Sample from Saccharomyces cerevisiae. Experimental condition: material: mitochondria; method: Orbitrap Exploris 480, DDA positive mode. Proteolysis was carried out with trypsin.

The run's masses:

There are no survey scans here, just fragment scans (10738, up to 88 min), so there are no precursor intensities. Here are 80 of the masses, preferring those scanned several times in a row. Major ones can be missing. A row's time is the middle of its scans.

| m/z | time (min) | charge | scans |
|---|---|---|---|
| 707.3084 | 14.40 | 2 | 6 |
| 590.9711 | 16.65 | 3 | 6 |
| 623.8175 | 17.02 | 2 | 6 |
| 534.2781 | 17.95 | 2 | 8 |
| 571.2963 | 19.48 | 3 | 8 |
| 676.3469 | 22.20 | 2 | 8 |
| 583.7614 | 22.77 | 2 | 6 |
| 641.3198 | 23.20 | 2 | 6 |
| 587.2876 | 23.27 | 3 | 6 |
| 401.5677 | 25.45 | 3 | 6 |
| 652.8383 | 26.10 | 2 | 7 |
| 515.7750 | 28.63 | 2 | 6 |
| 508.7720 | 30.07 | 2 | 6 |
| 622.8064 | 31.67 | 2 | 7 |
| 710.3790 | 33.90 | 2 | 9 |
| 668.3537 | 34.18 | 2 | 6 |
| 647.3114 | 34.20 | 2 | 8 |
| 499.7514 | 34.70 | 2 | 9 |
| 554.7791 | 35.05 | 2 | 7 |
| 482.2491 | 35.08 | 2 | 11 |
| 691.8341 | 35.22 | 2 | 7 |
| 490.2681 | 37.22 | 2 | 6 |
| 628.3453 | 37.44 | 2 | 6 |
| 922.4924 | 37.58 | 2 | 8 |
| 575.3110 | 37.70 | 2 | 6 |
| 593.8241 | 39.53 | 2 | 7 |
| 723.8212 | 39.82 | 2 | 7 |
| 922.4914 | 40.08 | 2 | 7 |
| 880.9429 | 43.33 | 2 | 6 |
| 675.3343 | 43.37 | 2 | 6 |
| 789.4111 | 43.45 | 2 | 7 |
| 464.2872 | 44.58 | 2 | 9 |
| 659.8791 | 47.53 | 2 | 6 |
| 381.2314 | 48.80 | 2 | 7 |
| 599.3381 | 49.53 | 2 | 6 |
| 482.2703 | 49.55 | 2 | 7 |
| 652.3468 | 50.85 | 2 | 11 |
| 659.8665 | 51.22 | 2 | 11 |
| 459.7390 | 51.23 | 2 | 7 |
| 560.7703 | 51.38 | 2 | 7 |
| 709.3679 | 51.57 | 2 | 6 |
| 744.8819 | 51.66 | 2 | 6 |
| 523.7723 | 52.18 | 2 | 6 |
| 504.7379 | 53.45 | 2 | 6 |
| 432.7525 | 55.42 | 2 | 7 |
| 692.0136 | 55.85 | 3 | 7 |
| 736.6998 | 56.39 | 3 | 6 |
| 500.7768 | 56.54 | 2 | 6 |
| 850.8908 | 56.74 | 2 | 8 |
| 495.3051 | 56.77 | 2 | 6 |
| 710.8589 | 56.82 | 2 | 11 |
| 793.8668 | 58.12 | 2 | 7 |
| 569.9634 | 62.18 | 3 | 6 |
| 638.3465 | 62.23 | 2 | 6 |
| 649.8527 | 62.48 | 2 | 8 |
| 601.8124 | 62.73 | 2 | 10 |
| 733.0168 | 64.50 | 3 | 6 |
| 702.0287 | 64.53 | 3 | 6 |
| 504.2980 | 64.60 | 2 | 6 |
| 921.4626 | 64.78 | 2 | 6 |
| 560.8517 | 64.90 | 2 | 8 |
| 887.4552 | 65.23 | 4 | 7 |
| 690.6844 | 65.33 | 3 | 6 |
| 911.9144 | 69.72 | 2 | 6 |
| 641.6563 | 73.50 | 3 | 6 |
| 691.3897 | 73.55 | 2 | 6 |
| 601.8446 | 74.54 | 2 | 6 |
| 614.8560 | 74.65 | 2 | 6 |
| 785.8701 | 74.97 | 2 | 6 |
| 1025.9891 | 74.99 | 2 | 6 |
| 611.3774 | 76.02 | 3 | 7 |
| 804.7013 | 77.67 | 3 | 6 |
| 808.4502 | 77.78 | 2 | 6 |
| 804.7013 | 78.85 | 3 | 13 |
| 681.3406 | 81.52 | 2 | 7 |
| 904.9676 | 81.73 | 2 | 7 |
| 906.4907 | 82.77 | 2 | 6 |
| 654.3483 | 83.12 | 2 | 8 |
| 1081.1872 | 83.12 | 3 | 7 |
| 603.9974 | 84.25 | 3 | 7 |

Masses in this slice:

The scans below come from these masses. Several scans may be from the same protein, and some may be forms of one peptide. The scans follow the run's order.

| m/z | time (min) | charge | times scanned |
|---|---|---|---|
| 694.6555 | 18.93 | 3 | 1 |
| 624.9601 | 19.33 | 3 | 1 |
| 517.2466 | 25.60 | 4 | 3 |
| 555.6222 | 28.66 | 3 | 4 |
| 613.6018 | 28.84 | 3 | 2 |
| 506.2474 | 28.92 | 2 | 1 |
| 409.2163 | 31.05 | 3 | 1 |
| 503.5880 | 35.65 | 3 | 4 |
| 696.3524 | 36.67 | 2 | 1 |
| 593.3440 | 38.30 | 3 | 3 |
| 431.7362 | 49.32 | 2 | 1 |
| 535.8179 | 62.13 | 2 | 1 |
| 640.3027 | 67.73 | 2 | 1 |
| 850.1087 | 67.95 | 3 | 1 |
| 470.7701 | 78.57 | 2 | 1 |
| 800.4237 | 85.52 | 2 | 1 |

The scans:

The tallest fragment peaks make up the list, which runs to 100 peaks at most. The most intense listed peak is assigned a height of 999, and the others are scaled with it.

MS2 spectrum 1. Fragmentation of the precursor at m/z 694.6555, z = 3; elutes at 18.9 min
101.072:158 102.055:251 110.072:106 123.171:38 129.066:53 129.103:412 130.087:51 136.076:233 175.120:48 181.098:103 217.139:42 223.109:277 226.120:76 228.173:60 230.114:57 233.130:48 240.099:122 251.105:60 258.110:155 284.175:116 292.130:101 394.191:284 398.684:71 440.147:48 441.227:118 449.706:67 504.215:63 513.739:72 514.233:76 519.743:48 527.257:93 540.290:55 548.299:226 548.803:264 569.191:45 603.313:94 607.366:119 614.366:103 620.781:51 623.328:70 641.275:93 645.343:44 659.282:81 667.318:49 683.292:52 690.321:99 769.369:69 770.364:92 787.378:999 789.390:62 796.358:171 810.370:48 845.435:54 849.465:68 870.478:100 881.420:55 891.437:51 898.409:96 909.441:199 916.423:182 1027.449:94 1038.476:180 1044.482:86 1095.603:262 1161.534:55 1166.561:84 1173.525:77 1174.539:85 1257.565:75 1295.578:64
Matched peaks:
m/z 101.072: Imm-Q
m/z 102.055: Imm-E
m/z 110.072: Imm-H
m/z 129.103: y(1)-H2O
m/z 130.087: y(1)-NH3
m/z 136.076: Imm-Y
m/z 228.173: b(2)
m/z 230.114: EQ-CO internal
m/z 240.099: EQ-H2O internal
m/z 258.110: EQ internal
m/z 284.175: y(2)
m/z 394.191: y(6)++
m/z 398.684: b(6)++
m/z 449.706: y(7)-H2O++
m/z 504.215: EPYN internal
m/z 513.739: y(8)-H2O++
m/z 514.233: y(8)-NH3++
m/z 519.743: b(8)++
m/z 527.257: y(4)
m/z 569.191: EYM(+15.99)E internal
m/z 603.313: b(5)-CH4SO
m/z 641.275: PYNEH internal
m/z 667.318: b(5)
m/z 690.321: y(5)
m/z 769.369: y(6)-H2O
m/z 770.364: y(6)-NH3
m/z 787.378: y(6)
m/z 796.358: b(6)
m/z 891.437: b(7)-H2O
m/z 898.409: y(7)-H2O
m/z 909.441: b(7)
m/z 916.423: y(7)
m/z 1027.449: y(8)-NH3
m/z 1038.476: b(8)
m/z 1044.482: y(8)
m/z 1166.561: b(9)
m/z 1173.525: y(9)
m/z 1174.539: y(9) iso1
m/z 1295.578: b(10)
Peptide matches:
#1 VKEYM(+15.99)EIEQEPYNEHK, secure, 99%
Protein: ATP-dependent bile acid permease (YBT1, P32386)

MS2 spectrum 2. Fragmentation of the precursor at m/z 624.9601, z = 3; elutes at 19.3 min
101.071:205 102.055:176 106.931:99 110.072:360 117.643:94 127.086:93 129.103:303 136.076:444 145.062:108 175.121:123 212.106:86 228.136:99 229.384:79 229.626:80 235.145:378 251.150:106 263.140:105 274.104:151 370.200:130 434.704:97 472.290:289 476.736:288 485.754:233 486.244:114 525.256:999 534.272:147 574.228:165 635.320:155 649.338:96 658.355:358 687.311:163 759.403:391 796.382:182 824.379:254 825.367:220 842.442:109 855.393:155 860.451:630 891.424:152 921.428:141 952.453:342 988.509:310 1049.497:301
Matched peaks:
m/z 102.055: Imm-E
m/z 110.072: Imm-H
m/z 136.076: Imm-Y
m/z 145.062: b(2)
m/z 175.121: y(1)
m/z 251.150: HL internal
m/z 274.104: b(3)
m/z 476.736: y(9)++
m/z 525.256: y(10)++
m/z 534.272: y(5)
m/z 574.228: b(5)
m/z 635.320: y(6)
m/z 687.311: b(6)
m/z 796.382: a(7)
m/z 824.379: b(7)
m/z 855.393: y(8)
m/z 921.428: b(8)
m/z 952.453: y(9)
m/z 1049.497: y(10)
Peptide matches:
#1 SGEYHLHPPGYTTNGSR, secure, 99%
Protein: Meiotic sister-chromatid recombination protein 3 (MSC3, Q05812)
Probably mixed in: VYQTTGEPLSR, 2+, precursor 625.82. Ions: b(2) 263.140, y(4) 472.290, y(6) 658.355, y(7) 759.403, y(8) 860.451, y(9) 988.509

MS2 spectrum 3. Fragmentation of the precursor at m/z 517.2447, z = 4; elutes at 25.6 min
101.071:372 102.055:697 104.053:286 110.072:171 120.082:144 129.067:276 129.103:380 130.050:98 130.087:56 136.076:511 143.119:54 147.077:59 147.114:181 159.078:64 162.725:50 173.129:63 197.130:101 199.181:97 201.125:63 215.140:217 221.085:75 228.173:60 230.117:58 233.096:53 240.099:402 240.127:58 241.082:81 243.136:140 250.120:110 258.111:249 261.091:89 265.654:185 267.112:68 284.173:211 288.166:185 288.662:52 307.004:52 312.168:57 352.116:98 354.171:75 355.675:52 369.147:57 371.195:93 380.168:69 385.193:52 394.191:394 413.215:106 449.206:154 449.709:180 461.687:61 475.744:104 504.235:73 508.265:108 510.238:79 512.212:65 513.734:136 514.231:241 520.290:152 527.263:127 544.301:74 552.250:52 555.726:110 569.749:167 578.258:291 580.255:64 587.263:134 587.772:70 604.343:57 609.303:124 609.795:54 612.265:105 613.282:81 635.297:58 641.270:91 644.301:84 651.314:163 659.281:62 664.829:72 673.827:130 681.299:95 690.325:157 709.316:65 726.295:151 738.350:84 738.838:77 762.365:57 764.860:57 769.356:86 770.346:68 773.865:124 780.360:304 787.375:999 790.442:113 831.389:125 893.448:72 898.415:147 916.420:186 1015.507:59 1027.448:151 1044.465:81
Relative to scan 1, this peptide measures about 15.99 Da lighter. Recurring here: that scan's b(2), y(2), y(4), y(5), y(6), y(6)++, y(7) and y(8). Shifted by that mass: that scan's b(5) to 651.314, b(6) to 780.360, b(7) to 893.448.
Matched peaks:
m/z 101.071: Imm-Q
m/z 102.055: Imm-E
m/z 104.053: Imm-M
m/z 110.072: Imm-H
m/z 129.103: y(1)-H2O
m/z 130.087: y(1)-NH3
m/z 136.076: Imm-Y
m/z 147.114: y(1)
m/z 215.140: EI-CO internal
m/z 228.173: b(2)
m/z 233.096: ME-CO internal
m/z 240.099: EQ-H2O internal
m/z 243.136: EI internal
m/z 258.111: EQ internal
m/z 261.091: ME internal
m/z 284.173: y(2)
m/z 371.195: IEQ internal
m/z 394.191: y(6)++
m/z 413.215: y(3)
m/z 449.709: y(7)-H2O++
m/z 510.238: y(4)-NH3
m/z 513.734: y(8)-H2O++
m/z 514.231: y(8)-NH3++
m/z 527.263: y(4)
m/z 552.250: KEYM internal
m/z 578.258: y(9)-H2O++
m/z 587.263: y(9)++
m/z 635.297: y(10)-NH3++
m/z 641.270: PYNEH internal
m/z 651.314: b(5)
m/z 690.325: y(5)
m/z 769.356: y(6)-H2O
m/z 770.346: b(12)++
m/z 780.360: b(6)
m/z 787.375: y(6)
m/z 893.448: b(7)
m/z 898.415: y(7)-H2O
m/z 916.420: y(7)
m/z 1027.448: y(8)-NH3
m/z 1044.465: y(8)
Peptide matches:
#1 VKEYMEIEQEPYNEHK, secure, 99%
Protein: ATP-dependent bile acid permease (YBT1, P32386)

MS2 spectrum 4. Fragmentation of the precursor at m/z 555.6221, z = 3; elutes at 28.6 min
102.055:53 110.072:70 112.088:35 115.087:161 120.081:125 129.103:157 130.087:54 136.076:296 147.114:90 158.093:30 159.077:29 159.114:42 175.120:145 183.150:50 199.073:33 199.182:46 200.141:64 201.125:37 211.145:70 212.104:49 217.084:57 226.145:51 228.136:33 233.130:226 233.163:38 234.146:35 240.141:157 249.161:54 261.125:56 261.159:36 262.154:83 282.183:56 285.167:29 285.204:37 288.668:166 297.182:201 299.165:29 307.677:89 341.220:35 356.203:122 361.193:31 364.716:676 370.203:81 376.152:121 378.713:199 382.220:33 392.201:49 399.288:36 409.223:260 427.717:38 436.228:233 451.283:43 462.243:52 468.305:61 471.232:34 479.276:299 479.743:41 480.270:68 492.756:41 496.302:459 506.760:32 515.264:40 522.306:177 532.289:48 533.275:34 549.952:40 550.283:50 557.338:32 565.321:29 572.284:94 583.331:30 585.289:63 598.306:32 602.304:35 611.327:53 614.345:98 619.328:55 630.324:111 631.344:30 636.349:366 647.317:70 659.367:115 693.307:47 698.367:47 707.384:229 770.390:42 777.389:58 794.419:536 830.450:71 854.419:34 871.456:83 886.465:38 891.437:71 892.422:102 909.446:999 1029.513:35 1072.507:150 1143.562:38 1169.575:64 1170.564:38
Matched peaks:
m/z 112.088: Imm-R-NH3
m/z 120.081: Imm-F
m/z 136.076: Imm-Y
m/z 158.093: y(1)-NH3
m/z 159.077: SA internal
m/z 175.120: y(1)
m/z 200.141: NI-CO internal
m/z 212.104: PN internal
m/z 228.136: NI internal
m/z 233.130: PY-CO internal
m/z 240.141: b(4)-NH3++
m/z 261.125: PY internal
m/z 261.159: IF internal
m/z 262.154: y(2)
m/z 285.204: b(2)
m/z 288.668: b(5)-NH3++
m/z 297.182: b(5)++
m/z 370.203: b(6)-NH3++
m/z 376.152: PYD internal
m/z 378.713: b(6)++
m/z 409.223: y(3)
m/z 427.717: b(7)-NH3++
m/z 436.228: b(7)++
m/z 468.305: a(4)
m/z 471.232: b(8)-NH3++
m/z 479.276: b(4)-NH3
m/z 479.743: b(8)++
m/z 496.302: b(4)
m/z 515.264: b(9)++
m/z 522.306: y(4)
m/z 549.952: precursor-NH3+++
m/z 550.283: precursor-NH3+++ iso1
m/z 572.284: b(10)++
m/z 585.289: y(10)++
m/z 619.328: y(5)-NH3
m/z 636.349: y(5)
m/z 707.384: y(6)
m/z 777.389: y(7)-NH3
m/z 794.419: y(7)
m/z 854.419: b(7)-NH3
m/z 871.456: b(7)
m/z 891.437: y(8)-H2O
m/z 892.422: y(8)-NH3
m/z 909.446: y(8)
m/z 1029.513: b(9)
m/z 1072.507: y(9)
m/z 1143.562: b(10)
m/z 1169.575: y(10)
Peptide matches:
#1 RKPNPYDSANIFSR, secure, 99%
Protein: Metal resistance protein YCF1 (YCF1, P39109)

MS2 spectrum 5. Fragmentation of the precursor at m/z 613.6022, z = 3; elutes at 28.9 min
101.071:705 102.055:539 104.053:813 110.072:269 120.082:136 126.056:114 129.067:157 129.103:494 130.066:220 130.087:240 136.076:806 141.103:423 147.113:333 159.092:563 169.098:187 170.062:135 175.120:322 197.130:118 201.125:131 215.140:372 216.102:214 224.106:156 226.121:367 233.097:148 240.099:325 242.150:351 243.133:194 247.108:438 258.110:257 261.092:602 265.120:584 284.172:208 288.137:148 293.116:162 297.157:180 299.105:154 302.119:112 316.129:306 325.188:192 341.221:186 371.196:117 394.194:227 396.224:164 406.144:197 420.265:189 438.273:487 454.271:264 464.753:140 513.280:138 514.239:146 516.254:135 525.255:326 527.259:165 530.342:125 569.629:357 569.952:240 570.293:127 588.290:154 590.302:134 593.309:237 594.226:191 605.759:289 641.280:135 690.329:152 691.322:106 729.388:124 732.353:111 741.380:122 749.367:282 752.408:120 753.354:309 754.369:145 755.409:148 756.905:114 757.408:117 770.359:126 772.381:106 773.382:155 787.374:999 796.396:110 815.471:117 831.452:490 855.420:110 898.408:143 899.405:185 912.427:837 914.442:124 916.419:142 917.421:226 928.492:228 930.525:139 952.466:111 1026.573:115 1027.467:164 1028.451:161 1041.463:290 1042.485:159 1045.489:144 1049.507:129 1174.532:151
Relative to scan 3, this peptide measures about 227.16 Da lighter. Recurring here: scan 3's y(1), y(2), y(4), y(5), y(6), y(6)++ and y(7).
Matched peaks:
m/z 101.071: Imm-Q
m/z 102.055: a(1)
m/z 104.053: Imm-M
m/z 110.072: Imm-H
m/z 129.103: y(1)-H2O
m/z 130.087: y(1)-NH3
m/z 136.076: Imm-Y
m/z 147.113: y(1)
m/z 265.120: a(2)
m/z 284.172: y(2)
m/z 293.116: b(2)
m/z 371.196: IEQ internal
m/z 394.194: y(6)++
m/z 406.144: b(3)-H2O
m/z 527.259: y(4)
m/z 690.329: y(5)
m/z 770.359: y(6)-NH3
m/z 787.374: y(6)
m/z 898.408: y(7)-H2O
m/z 916.419: y(7)
Peptide matches:
#1 EYMEIEQEPYNEHK, secure, 99%
Protein: ATP-dependent bile acid permease (YBT1, P32386)

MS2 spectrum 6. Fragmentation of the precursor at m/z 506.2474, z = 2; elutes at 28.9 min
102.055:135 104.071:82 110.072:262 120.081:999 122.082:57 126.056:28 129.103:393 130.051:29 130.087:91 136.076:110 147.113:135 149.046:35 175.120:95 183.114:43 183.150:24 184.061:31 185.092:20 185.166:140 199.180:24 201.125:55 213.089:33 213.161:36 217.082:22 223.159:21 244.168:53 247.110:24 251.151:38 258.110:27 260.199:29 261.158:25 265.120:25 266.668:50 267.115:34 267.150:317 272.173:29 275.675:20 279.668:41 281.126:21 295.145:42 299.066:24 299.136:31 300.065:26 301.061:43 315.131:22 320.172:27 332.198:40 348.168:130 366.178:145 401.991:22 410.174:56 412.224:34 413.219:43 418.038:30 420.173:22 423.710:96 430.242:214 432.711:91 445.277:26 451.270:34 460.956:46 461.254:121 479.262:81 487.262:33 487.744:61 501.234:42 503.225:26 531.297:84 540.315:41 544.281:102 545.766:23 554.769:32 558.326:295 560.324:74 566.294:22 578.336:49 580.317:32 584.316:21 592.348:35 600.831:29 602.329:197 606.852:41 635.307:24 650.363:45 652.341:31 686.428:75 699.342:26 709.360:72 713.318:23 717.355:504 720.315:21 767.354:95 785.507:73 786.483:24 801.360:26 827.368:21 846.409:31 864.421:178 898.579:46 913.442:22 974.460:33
Matched peaks:
m/z 120.081: Imm-F
m/z 175.120: y(1)
m/z 267.150: a(2)
m/z 295.145: b(2)
m/z 410.174: b(3)
m/z 412.224: y(4)-H2O
m/z 413.219: y(4)-NH3
m/z 423.710: y(8)-H2O++
m/z 430.242: y(4)
m/z 432.711: y(8)++
m/z 531.297: y(5)
m/z 584.316: y(6)-H2O
m/z 602.329: y(6)
m/z 699.342: y(7)-H2O
m/z 717.355: y(7)
m/z 846.409: y(8)-H2O
m/z 864.421: y(8)
Peptide matches:
#1 FFDATPTGR, secure, 99%
Protein: ATP-dependent bile acid permease (YBT1, P32386)

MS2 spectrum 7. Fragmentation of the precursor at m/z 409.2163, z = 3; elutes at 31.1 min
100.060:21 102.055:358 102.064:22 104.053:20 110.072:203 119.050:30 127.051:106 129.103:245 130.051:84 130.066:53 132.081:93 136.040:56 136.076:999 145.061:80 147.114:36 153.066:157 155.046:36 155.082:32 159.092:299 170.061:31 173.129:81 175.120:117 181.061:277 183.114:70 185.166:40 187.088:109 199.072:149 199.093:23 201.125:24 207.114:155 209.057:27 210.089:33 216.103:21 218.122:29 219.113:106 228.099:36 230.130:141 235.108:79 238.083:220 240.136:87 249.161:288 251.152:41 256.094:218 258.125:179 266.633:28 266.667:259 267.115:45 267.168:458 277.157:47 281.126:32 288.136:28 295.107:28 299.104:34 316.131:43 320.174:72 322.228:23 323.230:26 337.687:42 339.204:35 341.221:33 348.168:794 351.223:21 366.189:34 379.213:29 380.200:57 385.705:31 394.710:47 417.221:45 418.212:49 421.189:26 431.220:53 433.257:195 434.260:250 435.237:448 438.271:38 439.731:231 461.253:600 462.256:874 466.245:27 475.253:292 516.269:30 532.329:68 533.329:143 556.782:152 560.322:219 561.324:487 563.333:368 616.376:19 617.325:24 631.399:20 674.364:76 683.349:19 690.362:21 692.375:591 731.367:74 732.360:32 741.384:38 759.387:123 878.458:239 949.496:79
Matched peaks:
m/z 102.055: Imm-E
m/z 136.076: Imm-Y
m/z 159.092: Imm-W
m/z 175.120: y(1)
m/z 218.122: y(3)++
m/z 249.161: a(2)
m/z 277.157: b(2)
m/z 320.174: y(2)-H2O
m/z 337.687: y(5)-H2O++
m/z 418.212: y(3)-NH3
m/z 421.189: YAW internal
m/z 431.220: y(6)-NH3++
m/z 435.237: y(3)
m/z 439.731: y(6)++
m/z 466.245: y(7)-H2O++
m/z 475.253: y(7)++
m/z 556.782: y(8)++
m/z 563.333: y(4)
m/z 674.364: y(5)-H2O
m/z 692.375: y(5)
m/z 878.458: y(6)
m/z 949.496: y(7)
Peptide matches:
#1 LYAWEKPYR, secure, 99%
Protein: Metal resistance protein YCF1 (YCF1, P39109)

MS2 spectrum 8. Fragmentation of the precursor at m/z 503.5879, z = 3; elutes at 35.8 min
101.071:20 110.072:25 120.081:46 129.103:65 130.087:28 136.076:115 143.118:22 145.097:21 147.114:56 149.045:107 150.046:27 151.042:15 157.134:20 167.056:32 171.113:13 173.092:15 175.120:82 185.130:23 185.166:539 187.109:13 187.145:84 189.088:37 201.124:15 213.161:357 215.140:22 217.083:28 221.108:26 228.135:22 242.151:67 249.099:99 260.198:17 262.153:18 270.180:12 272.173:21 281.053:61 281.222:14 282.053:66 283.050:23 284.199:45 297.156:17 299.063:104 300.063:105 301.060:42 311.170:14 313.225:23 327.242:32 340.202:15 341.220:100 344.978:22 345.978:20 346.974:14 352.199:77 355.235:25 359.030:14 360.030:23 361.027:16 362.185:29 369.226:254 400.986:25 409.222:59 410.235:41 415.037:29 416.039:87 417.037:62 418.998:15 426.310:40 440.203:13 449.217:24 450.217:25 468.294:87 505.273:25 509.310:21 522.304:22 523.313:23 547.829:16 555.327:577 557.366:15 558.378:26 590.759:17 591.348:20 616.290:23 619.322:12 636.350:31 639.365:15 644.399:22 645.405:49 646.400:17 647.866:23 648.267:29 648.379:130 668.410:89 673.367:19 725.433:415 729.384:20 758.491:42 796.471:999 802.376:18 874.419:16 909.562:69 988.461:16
Compared with scan 4, this peptide measures about 156.10 Da lighter. The peaks in common include that scan's y(1), y(2), y(3), y(4) and y(5). Moved by the same mass: that scan's b(4) to 340.202 (b(3) here).
Matched peaks:
m/z 120.081: Imm-F
m/z 136.076: Imm-Y
m/z 175.120: y(1)
m/z 262.153: y(2)
m/z 340.202: b(3)
m/z 409.222: y(3)
m/z 522.304: y(4)
m/z 619.322: y(5)-NH3
m/z 636.350: y(5)
m/z 802.376: b(7)
Peptide matches:
#1 KPNPYDSANIFSR, probable, 90%
Protein: Metal resistance protein YCF1 (YCF1, P39109)

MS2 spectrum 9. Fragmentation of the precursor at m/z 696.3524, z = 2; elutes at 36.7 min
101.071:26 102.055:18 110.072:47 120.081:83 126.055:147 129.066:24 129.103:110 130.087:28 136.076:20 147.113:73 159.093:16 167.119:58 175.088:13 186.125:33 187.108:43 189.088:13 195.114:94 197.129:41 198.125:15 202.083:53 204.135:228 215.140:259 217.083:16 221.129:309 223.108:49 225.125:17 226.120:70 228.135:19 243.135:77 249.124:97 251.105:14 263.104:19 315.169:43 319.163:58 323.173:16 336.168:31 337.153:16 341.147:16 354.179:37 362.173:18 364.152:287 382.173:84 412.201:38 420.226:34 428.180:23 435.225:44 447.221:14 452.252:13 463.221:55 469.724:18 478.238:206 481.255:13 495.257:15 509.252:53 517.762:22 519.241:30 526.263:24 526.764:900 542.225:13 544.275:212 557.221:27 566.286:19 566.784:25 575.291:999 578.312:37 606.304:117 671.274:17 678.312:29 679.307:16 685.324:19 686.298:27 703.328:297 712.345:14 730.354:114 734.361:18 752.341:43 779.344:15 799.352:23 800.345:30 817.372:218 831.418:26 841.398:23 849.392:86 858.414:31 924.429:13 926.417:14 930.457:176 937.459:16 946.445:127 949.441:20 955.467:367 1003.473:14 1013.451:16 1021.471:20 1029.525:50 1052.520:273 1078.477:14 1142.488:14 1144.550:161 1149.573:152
Matched peaks:
m/z 101.071: Imm-Q
m/z 102.055: a(1)
m/z 129.103: y(1)-H2O
m/z 130.087: y(1)-NH3
m/z 147.113: y(1)
m/z 159.093: Imm-W
m/z 167.119: PP-CO internal
m/z 186.125: y(2)-H2O
m/z 187.108: y(2)-NH3
m/z 195.114: PP internal
m/z 198.125: PQ-CO internal
m/z 204.135: y(2)
m/z 215.140: a(2)
m/z 225.125: b(2)-H2O
m/z 226.120: PQ internal
m/z 243.135: b(2)
m/z 319.163: y(3)
m/z 323.173: PPQ internal
m/z 341.147: PQD internal
m/z 412.201: PQW internal
m/z 420.226: PPPQ internal
m/z 447.221: y(4)
m/z 469.724: y(8)-NH3++
m/z 478.238: y(8)++
m/z 509.252: PPQW internal
m/z 517.762: y(9)-H2O++
m/z 526.263: y(5)-H2O
m/z 526.764: y(9)++
m/z 544.275: y(5)
m/z 566.286: y(10)-H2O++
m/z 566.784: y(10)-H2O++ iso1
m/z 575.291: y(10)++
m/z 606.304: PPPQW internal
m/z 712.345: y(6)-H2O
m/z 730.354: y(6)
m/z 734.361: PPQWPQ internal
m/z 752.341: PQWPQD internal
m/z 858.414: y(7)
m/z 937.459: y(8)-H2O
m/z 955.467: y(8)
m/z 1052.520: y(9)
m/z 1149.573: y(10)
Peptide matches:
#1 EIPPPQWPQDGK, secure, 99%
Protein: ATP-dependent bile acid permease (YBT1, P32386)

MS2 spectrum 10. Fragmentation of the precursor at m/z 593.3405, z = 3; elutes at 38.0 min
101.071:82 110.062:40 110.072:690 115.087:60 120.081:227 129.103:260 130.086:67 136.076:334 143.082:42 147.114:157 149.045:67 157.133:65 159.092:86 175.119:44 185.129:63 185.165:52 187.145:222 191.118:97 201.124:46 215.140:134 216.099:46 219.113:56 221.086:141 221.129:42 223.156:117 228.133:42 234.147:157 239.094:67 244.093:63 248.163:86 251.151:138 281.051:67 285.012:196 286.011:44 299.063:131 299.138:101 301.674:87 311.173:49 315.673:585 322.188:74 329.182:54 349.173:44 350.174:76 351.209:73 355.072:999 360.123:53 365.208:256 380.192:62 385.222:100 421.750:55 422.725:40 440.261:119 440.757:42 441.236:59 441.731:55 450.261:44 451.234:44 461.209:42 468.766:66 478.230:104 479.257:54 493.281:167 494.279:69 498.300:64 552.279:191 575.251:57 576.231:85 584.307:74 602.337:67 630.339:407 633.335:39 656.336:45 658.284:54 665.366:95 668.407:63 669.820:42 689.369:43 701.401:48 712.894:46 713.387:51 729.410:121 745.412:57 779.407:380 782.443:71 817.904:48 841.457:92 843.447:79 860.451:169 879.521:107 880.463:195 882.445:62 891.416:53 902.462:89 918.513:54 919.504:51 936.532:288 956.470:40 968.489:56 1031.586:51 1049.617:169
Matched peaks:
m/z 110.072: Imm-H
m/z 129.103: y(1)-H2O
m/z 130.086: y(1)-NH3
m/z 147.114: y(1)
m/z 223.156: a(2)
m/z 248.163: y(2)
m/z 251.151: b(2)
m/z 315.673: b(5)++
m/z 365.208: b(6)++
m/z 380.192: IEH internal
m/z 385.222: y(3)
m/z 421.750: b(7)++
m/z 440.261: y(8)++
m/z 450.261: b(8)++
m/z 468.766: y(9)++
m/z 493.281: b(4)
m/z 498.300: y(4)
m/z 630.339: b(5)
m/z 668.407: y(6)
m/z 729.410: b(6)
m/z 879.521: y(8)
m/z 918.513: y(9)-H2O
m/z 919.504: y(9)-NH3
m/z 936.532: y(9)
m/z 1049.617: y(10)
Peptide matches:
#1 HLIEHVLGPNGLLHTK, secure, 99%
Protein: Metal resistance protein YCF1 (YCF1, P39109)

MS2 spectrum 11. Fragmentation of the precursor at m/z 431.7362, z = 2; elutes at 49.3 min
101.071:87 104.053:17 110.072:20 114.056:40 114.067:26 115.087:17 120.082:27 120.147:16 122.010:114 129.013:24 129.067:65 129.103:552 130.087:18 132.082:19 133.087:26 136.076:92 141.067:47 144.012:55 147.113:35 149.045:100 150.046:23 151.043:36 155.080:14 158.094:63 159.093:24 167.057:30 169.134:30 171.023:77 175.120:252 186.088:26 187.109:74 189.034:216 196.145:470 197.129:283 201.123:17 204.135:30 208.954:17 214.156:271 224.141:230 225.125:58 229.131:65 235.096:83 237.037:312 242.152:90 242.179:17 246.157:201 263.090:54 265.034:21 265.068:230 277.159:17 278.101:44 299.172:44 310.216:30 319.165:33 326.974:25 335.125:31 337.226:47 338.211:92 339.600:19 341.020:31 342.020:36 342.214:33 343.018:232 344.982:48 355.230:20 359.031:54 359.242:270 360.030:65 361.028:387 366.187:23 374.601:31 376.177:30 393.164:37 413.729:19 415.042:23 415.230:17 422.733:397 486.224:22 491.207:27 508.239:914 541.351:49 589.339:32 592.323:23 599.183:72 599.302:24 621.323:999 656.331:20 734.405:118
Matched peaks:
m/z 101.071: a(1)
m/z 158.094: y(1)-NH3
m/z 175.120: y(1)
m/z 214.156: a(2)
m/z 224.141: b(2)-H2O
m/z 225.125: b(2)-NH3
m/z 229.131: y(2)-NH3
m/z 235.096: LC(+45.99)-CO internal
m/z 242.152: b(2)
m/z 246.157: y(2)
m/z 263.090: LC(+45.99) internal
m/z 337.226: b(3)-H2O
m/z 338.211: b(3)-NH3
m/z 342.214: y(3)-NH3
m/z 359.242: y(3)
m/z 422.733: precursor-H2O++
m/z 486.224: b(4)-H2O
m/z 491.207: y(4)-NH3
m/z 508.239: y(4)
m/z 599.302: b(5)-H2O
m/z 621.323: y(5)
m/z 734.405: y(6)
Peptide matches:
#1 QLLC(+45.99)LAR, secure, 99%
Protein: Metal resistance protein YCF1 (YCF1, P39109) (or a close relative)

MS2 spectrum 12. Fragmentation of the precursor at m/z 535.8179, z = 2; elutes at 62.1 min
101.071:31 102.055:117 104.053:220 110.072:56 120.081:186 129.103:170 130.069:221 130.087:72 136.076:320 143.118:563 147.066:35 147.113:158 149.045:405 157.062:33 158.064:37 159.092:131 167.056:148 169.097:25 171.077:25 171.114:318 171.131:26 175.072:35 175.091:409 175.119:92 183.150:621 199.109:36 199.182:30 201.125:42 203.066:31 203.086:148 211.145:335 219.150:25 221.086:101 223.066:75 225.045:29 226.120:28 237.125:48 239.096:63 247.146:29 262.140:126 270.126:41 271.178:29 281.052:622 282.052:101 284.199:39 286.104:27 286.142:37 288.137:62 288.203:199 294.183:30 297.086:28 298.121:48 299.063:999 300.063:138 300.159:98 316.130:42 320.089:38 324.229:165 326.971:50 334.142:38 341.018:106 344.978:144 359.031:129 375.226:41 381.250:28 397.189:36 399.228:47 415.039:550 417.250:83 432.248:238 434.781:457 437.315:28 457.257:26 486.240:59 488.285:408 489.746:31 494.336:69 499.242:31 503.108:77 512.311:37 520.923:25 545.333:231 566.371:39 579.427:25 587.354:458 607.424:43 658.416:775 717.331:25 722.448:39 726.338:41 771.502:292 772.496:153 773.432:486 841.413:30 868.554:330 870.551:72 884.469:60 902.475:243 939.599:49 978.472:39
Matched peaks:
m/z 104.053: Imm-M
m/z 129.103: y(1)-H2O
m/z 130.087: y(1)-NH3
m/z 147.113: y(1)
m/z 175.091: a(2)
m/z 203.086: b(2)
m/z 262.140: y(2)
m/z 284.199: LLG internal
m/z 286.142: GLD internal
m/z 324.229: PIL internal
m/z 375.226: y(3)
m/z 399.228: LGLD internal
m/z 432.248: y(4)
m/z 434.781: y(8)++
m/z 437.315: PILL internal
m/z 494.336: PILLG internal
m/z 545.333: y(5)
m/z 607.424: PILLGL internal
m/z 658.416: y(6)
m/z 771.502: y(7)
m/z 868.554: y(8)
m/z 939.599: y(9)
Peptide matches:
#1 MAPILLGLDK, secure, 99%
Protein: Sphingoid long chain base kinase 5 (LCB5, Q06147)

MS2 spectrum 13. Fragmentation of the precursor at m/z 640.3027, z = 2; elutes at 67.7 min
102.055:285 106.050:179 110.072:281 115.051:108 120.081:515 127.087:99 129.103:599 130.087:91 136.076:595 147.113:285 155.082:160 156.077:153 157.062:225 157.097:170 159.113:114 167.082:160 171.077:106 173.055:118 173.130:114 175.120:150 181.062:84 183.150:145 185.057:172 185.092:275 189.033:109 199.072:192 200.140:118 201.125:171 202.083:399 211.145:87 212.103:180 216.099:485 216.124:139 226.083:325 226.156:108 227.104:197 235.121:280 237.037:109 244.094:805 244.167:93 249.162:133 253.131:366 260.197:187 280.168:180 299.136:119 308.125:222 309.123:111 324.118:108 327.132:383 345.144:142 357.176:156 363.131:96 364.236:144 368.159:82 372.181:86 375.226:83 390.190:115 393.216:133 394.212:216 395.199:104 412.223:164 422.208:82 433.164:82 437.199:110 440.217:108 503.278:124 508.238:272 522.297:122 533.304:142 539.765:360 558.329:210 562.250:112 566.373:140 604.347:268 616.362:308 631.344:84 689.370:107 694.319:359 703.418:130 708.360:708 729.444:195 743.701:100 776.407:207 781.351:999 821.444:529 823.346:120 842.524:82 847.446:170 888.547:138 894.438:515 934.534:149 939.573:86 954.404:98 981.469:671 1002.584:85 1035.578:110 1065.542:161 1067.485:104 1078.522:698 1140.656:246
Matched peaks:
m/z 175.120: y(1)
m/z 185.057: b(2)-NH3
m/z 202.083: b(2)
m/z 299.136: b(3)
m/z 324.118: y(2)
m/z 368.159: b(4)-H2O
m/z 412.223: NPSL internal
m/z 437.199: y(3)
m/z 508.238: y(4)
m/z 539.765: y(9)++
m/z 694.319: y(5)
m/z 781.351: y(6)
m/z 894.438: y(7)
m/z 981.469: y(8)
m/z 1078.522: y(9)
Peptide matches:
#1 SNPSLSWAIC(+45.99)R, secure, 99%
Protein: Metal resistance protein YCF1 (YCF1, P39109)

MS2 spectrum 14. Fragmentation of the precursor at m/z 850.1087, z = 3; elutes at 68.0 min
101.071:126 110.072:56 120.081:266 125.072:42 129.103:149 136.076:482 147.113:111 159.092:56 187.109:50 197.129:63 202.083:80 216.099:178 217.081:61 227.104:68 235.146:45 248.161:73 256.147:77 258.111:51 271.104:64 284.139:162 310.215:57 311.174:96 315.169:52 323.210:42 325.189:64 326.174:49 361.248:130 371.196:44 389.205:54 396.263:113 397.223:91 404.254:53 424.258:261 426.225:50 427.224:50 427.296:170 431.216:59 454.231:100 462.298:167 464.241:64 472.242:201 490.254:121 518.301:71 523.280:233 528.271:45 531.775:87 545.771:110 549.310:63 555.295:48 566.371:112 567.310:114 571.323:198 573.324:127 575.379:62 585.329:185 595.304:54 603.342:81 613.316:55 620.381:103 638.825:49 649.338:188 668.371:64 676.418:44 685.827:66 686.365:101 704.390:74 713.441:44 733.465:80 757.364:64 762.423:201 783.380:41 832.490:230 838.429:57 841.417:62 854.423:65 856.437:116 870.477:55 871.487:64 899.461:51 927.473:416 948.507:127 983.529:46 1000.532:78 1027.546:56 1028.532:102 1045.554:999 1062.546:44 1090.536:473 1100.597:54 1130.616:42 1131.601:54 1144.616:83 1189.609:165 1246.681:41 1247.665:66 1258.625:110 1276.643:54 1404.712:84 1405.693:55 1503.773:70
Matched peaks:
m/z 101.071: Imm-Q
m/z 110.072: Imm-H
m/z 120.081: Imm-F
m/z 129.103: y(1)-H2O
m/z 136.076: Imm-Y
m/z 147.113: y(1)
m/z 159.092: Imm-W
m/z 187.109: SV internal
m/z 197.129: VP internal
m/z 216.099: SQ internal
m/z 256.147: PW-CO internal
m/z 284.139: PW internal
m/z 315.169: VSQ internal
m/z 325.189: QVP internal
m/z 404.254: y(4)
m/z 431.216: WIM internal
m/z 464.241: b(10)++
m/z 518.301: y(5)
m/z 523.280: y(9)++
m/z 528.271: PWIM internal
m/z 545.771: b(11)++
m/z 595.304: b(12)++
m/z 613.316: b(6)
m/z 638.825: b(13)++
m/z 649.338: y(6)
m/z 757.364: b(8)
m/z 762.423: y(7)
m/z 838.429: b(9)-H2O
m/z 856.437: b(9)
m/z 927.473: b(10)
m/z 948.507: y(8)
m/z 1027.546: y(9)-H2O
m/z 1028.532: y(9)-NH3
m/z 1045.554: y(9)
m/z 1062.546: a(11)
m/z 1090.536: b(11)
m/z 1144.616: y(10)
m/z 1189.609: b(12)
m/z 1258.625: b(13)-H2O
m/z 1276.643: b(13)
m/z 1404.712: b(14)
m/z 1503.773: b(15)
Peptide matches:
#1 GFATVHGSVAYVSQVPWIMNGTVK, secure, 99%
Protein: Metal resistance protein YCF1 (YCF1, P39109)

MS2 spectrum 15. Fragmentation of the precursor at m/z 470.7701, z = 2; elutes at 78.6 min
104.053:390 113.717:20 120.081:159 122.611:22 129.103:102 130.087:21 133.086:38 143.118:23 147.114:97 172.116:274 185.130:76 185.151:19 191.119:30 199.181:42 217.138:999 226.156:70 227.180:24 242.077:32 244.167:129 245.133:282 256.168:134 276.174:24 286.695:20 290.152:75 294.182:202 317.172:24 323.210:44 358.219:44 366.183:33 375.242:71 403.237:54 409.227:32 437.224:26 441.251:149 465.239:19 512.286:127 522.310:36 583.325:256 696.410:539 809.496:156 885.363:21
Matched peaks:
m/z 104.053: Imm-M
m/z 120.081: Imm-F
m/z 129.103: y(1)-H2O
m/z 130.087: y(1)-NH3
m/z 147.114: y(1)
m/z 185.130: LA internal
m/z 217.138: a(2)
m/z 245.133: b(2)
m/z 256.168: LAA internal
m/z 276.174: y(2)-H2O
m/z 290.152: AAF internal
m/z 294.182: y(2)
m/z 358.219: b(3)
m/z 366.183: AFF internal
m/z 403.237: LAAF internal
m/z 441.251: y(3)
m/z 512.286: y(4)
m/z 583.325: y(5)
m/z 696.410: y(6)
m/z 809.496: y(7)
Peptide matches:
#1 MLLAAFFK, secure, 99%
Protein: Metal resistance protein YCF1 (YCF1, P39109)

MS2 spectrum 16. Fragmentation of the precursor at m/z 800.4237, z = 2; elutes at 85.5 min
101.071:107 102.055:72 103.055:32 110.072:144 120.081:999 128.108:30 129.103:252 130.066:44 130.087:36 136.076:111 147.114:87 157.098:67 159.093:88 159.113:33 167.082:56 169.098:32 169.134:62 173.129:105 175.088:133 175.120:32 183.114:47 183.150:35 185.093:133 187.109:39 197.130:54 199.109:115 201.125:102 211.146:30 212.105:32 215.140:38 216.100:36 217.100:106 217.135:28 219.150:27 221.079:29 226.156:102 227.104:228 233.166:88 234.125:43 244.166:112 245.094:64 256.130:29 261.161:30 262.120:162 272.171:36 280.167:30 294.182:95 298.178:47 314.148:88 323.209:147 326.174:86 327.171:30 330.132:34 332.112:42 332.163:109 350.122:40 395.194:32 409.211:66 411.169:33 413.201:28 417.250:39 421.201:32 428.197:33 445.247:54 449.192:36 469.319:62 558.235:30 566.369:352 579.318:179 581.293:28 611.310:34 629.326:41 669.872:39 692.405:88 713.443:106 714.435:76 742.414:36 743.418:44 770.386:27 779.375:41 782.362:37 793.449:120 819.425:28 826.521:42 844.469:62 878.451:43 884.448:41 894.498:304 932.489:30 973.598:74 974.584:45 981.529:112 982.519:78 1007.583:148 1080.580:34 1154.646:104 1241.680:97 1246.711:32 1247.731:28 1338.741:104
Matched peaks:
m/z 120.081: Imm-F
m/z 129.103: y(1)-H2O
m/z 130.087: y(1)-NH3
m/z 147.114: y(1)
m/z 234.125: a(2)
m/z 245.094: b(2)-NH3
m/z 262.120: b(2)
m/z 294.182: y(2)
m/z 332.163: PSF internal
m/z 409.211: y(3)
m/z 428.197: b(4)-H2O
m/z 445.247: PSFI internal
m/z 579.318: y(5)
m/z 669.872: y(12)++
m/z 692.405: y(6)
m/z 793.449: y(7)
m/z 894.498: y(8)
m/z 1007.583: y(9)
m/z 1154.646: y(10)
m/z 1241.680: y(11)
m/z 1338.741: y(12)
Peptide matches:
#1 FNPSFITTIGIDFK, secure, 99%
Protein: Ras-related protein SEC4 (SEC4, P07560)

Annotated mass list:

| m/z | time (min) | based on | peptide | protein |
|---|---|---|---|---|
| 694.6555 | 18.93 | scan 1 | VKEYM(+15.99)EIEQEPYNEHK | YBT1 |
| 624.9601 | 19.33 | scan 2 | SGEYHLHPPGYTTNGSR | MSC3 |
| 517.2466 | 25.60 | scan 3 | VKEYMEIEQEPYNEHK | YBT1 |
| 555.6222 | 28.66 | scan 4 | RKPNPYDSANIFSR | YCF1 |
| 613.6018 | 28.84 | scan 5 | EYMEIEQEPYNEHK | YBT1 |
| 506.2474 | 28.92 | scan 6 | FFDATPTGR | YBT1 |
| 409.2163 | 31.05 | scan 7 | LYAWEKPYR | YCF1 |
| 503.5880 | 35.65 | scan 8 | KPNPYDSANIFSR | YCF1 |
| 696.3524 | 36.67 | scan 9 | EIPPPQWPQDGK | YBT1 |
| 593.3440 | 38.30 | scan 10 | HLIEHVLGPNGLLHTK | YCF1 |
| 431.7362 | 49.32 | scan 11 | QLLC(+45.99)LAR | YCF1 (or a close relative) |
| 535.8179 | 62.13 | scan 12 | MAPILLGLDK | LCB5 |
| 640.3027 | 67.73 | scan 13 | SNPSLSWAIC(+45.99)R | YCF1 |
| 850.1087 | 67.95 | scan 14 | GFATVHGSVAYVSQVPWIMNGTVK | YCF1 |
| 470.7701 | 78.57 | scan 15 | MLLAAFFK | YCF1 |
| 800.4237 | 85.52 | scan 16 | FNPSFITTIGIDFK | SEC4 |

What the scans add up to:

- Scans 1, 3, 5, 6 and 9: 4 peptides of ATP-dependent bile acid permease (YBT1, P32386). These scans cover residues 1152-1160 and 1353-1380 of its 1661 residues.
- Scans 4, 7, 8, 10, 11, 13, 14 and 15: 8 peptides of Metal resistance protein YCF1 (YCF1, P39109). These scans cover residues 207-220, 271-281, 287-294, 499-507, 685-708, 790-805 and 1416-1422 of its 1515 residues. 1 of the peptides could also come from a close relative.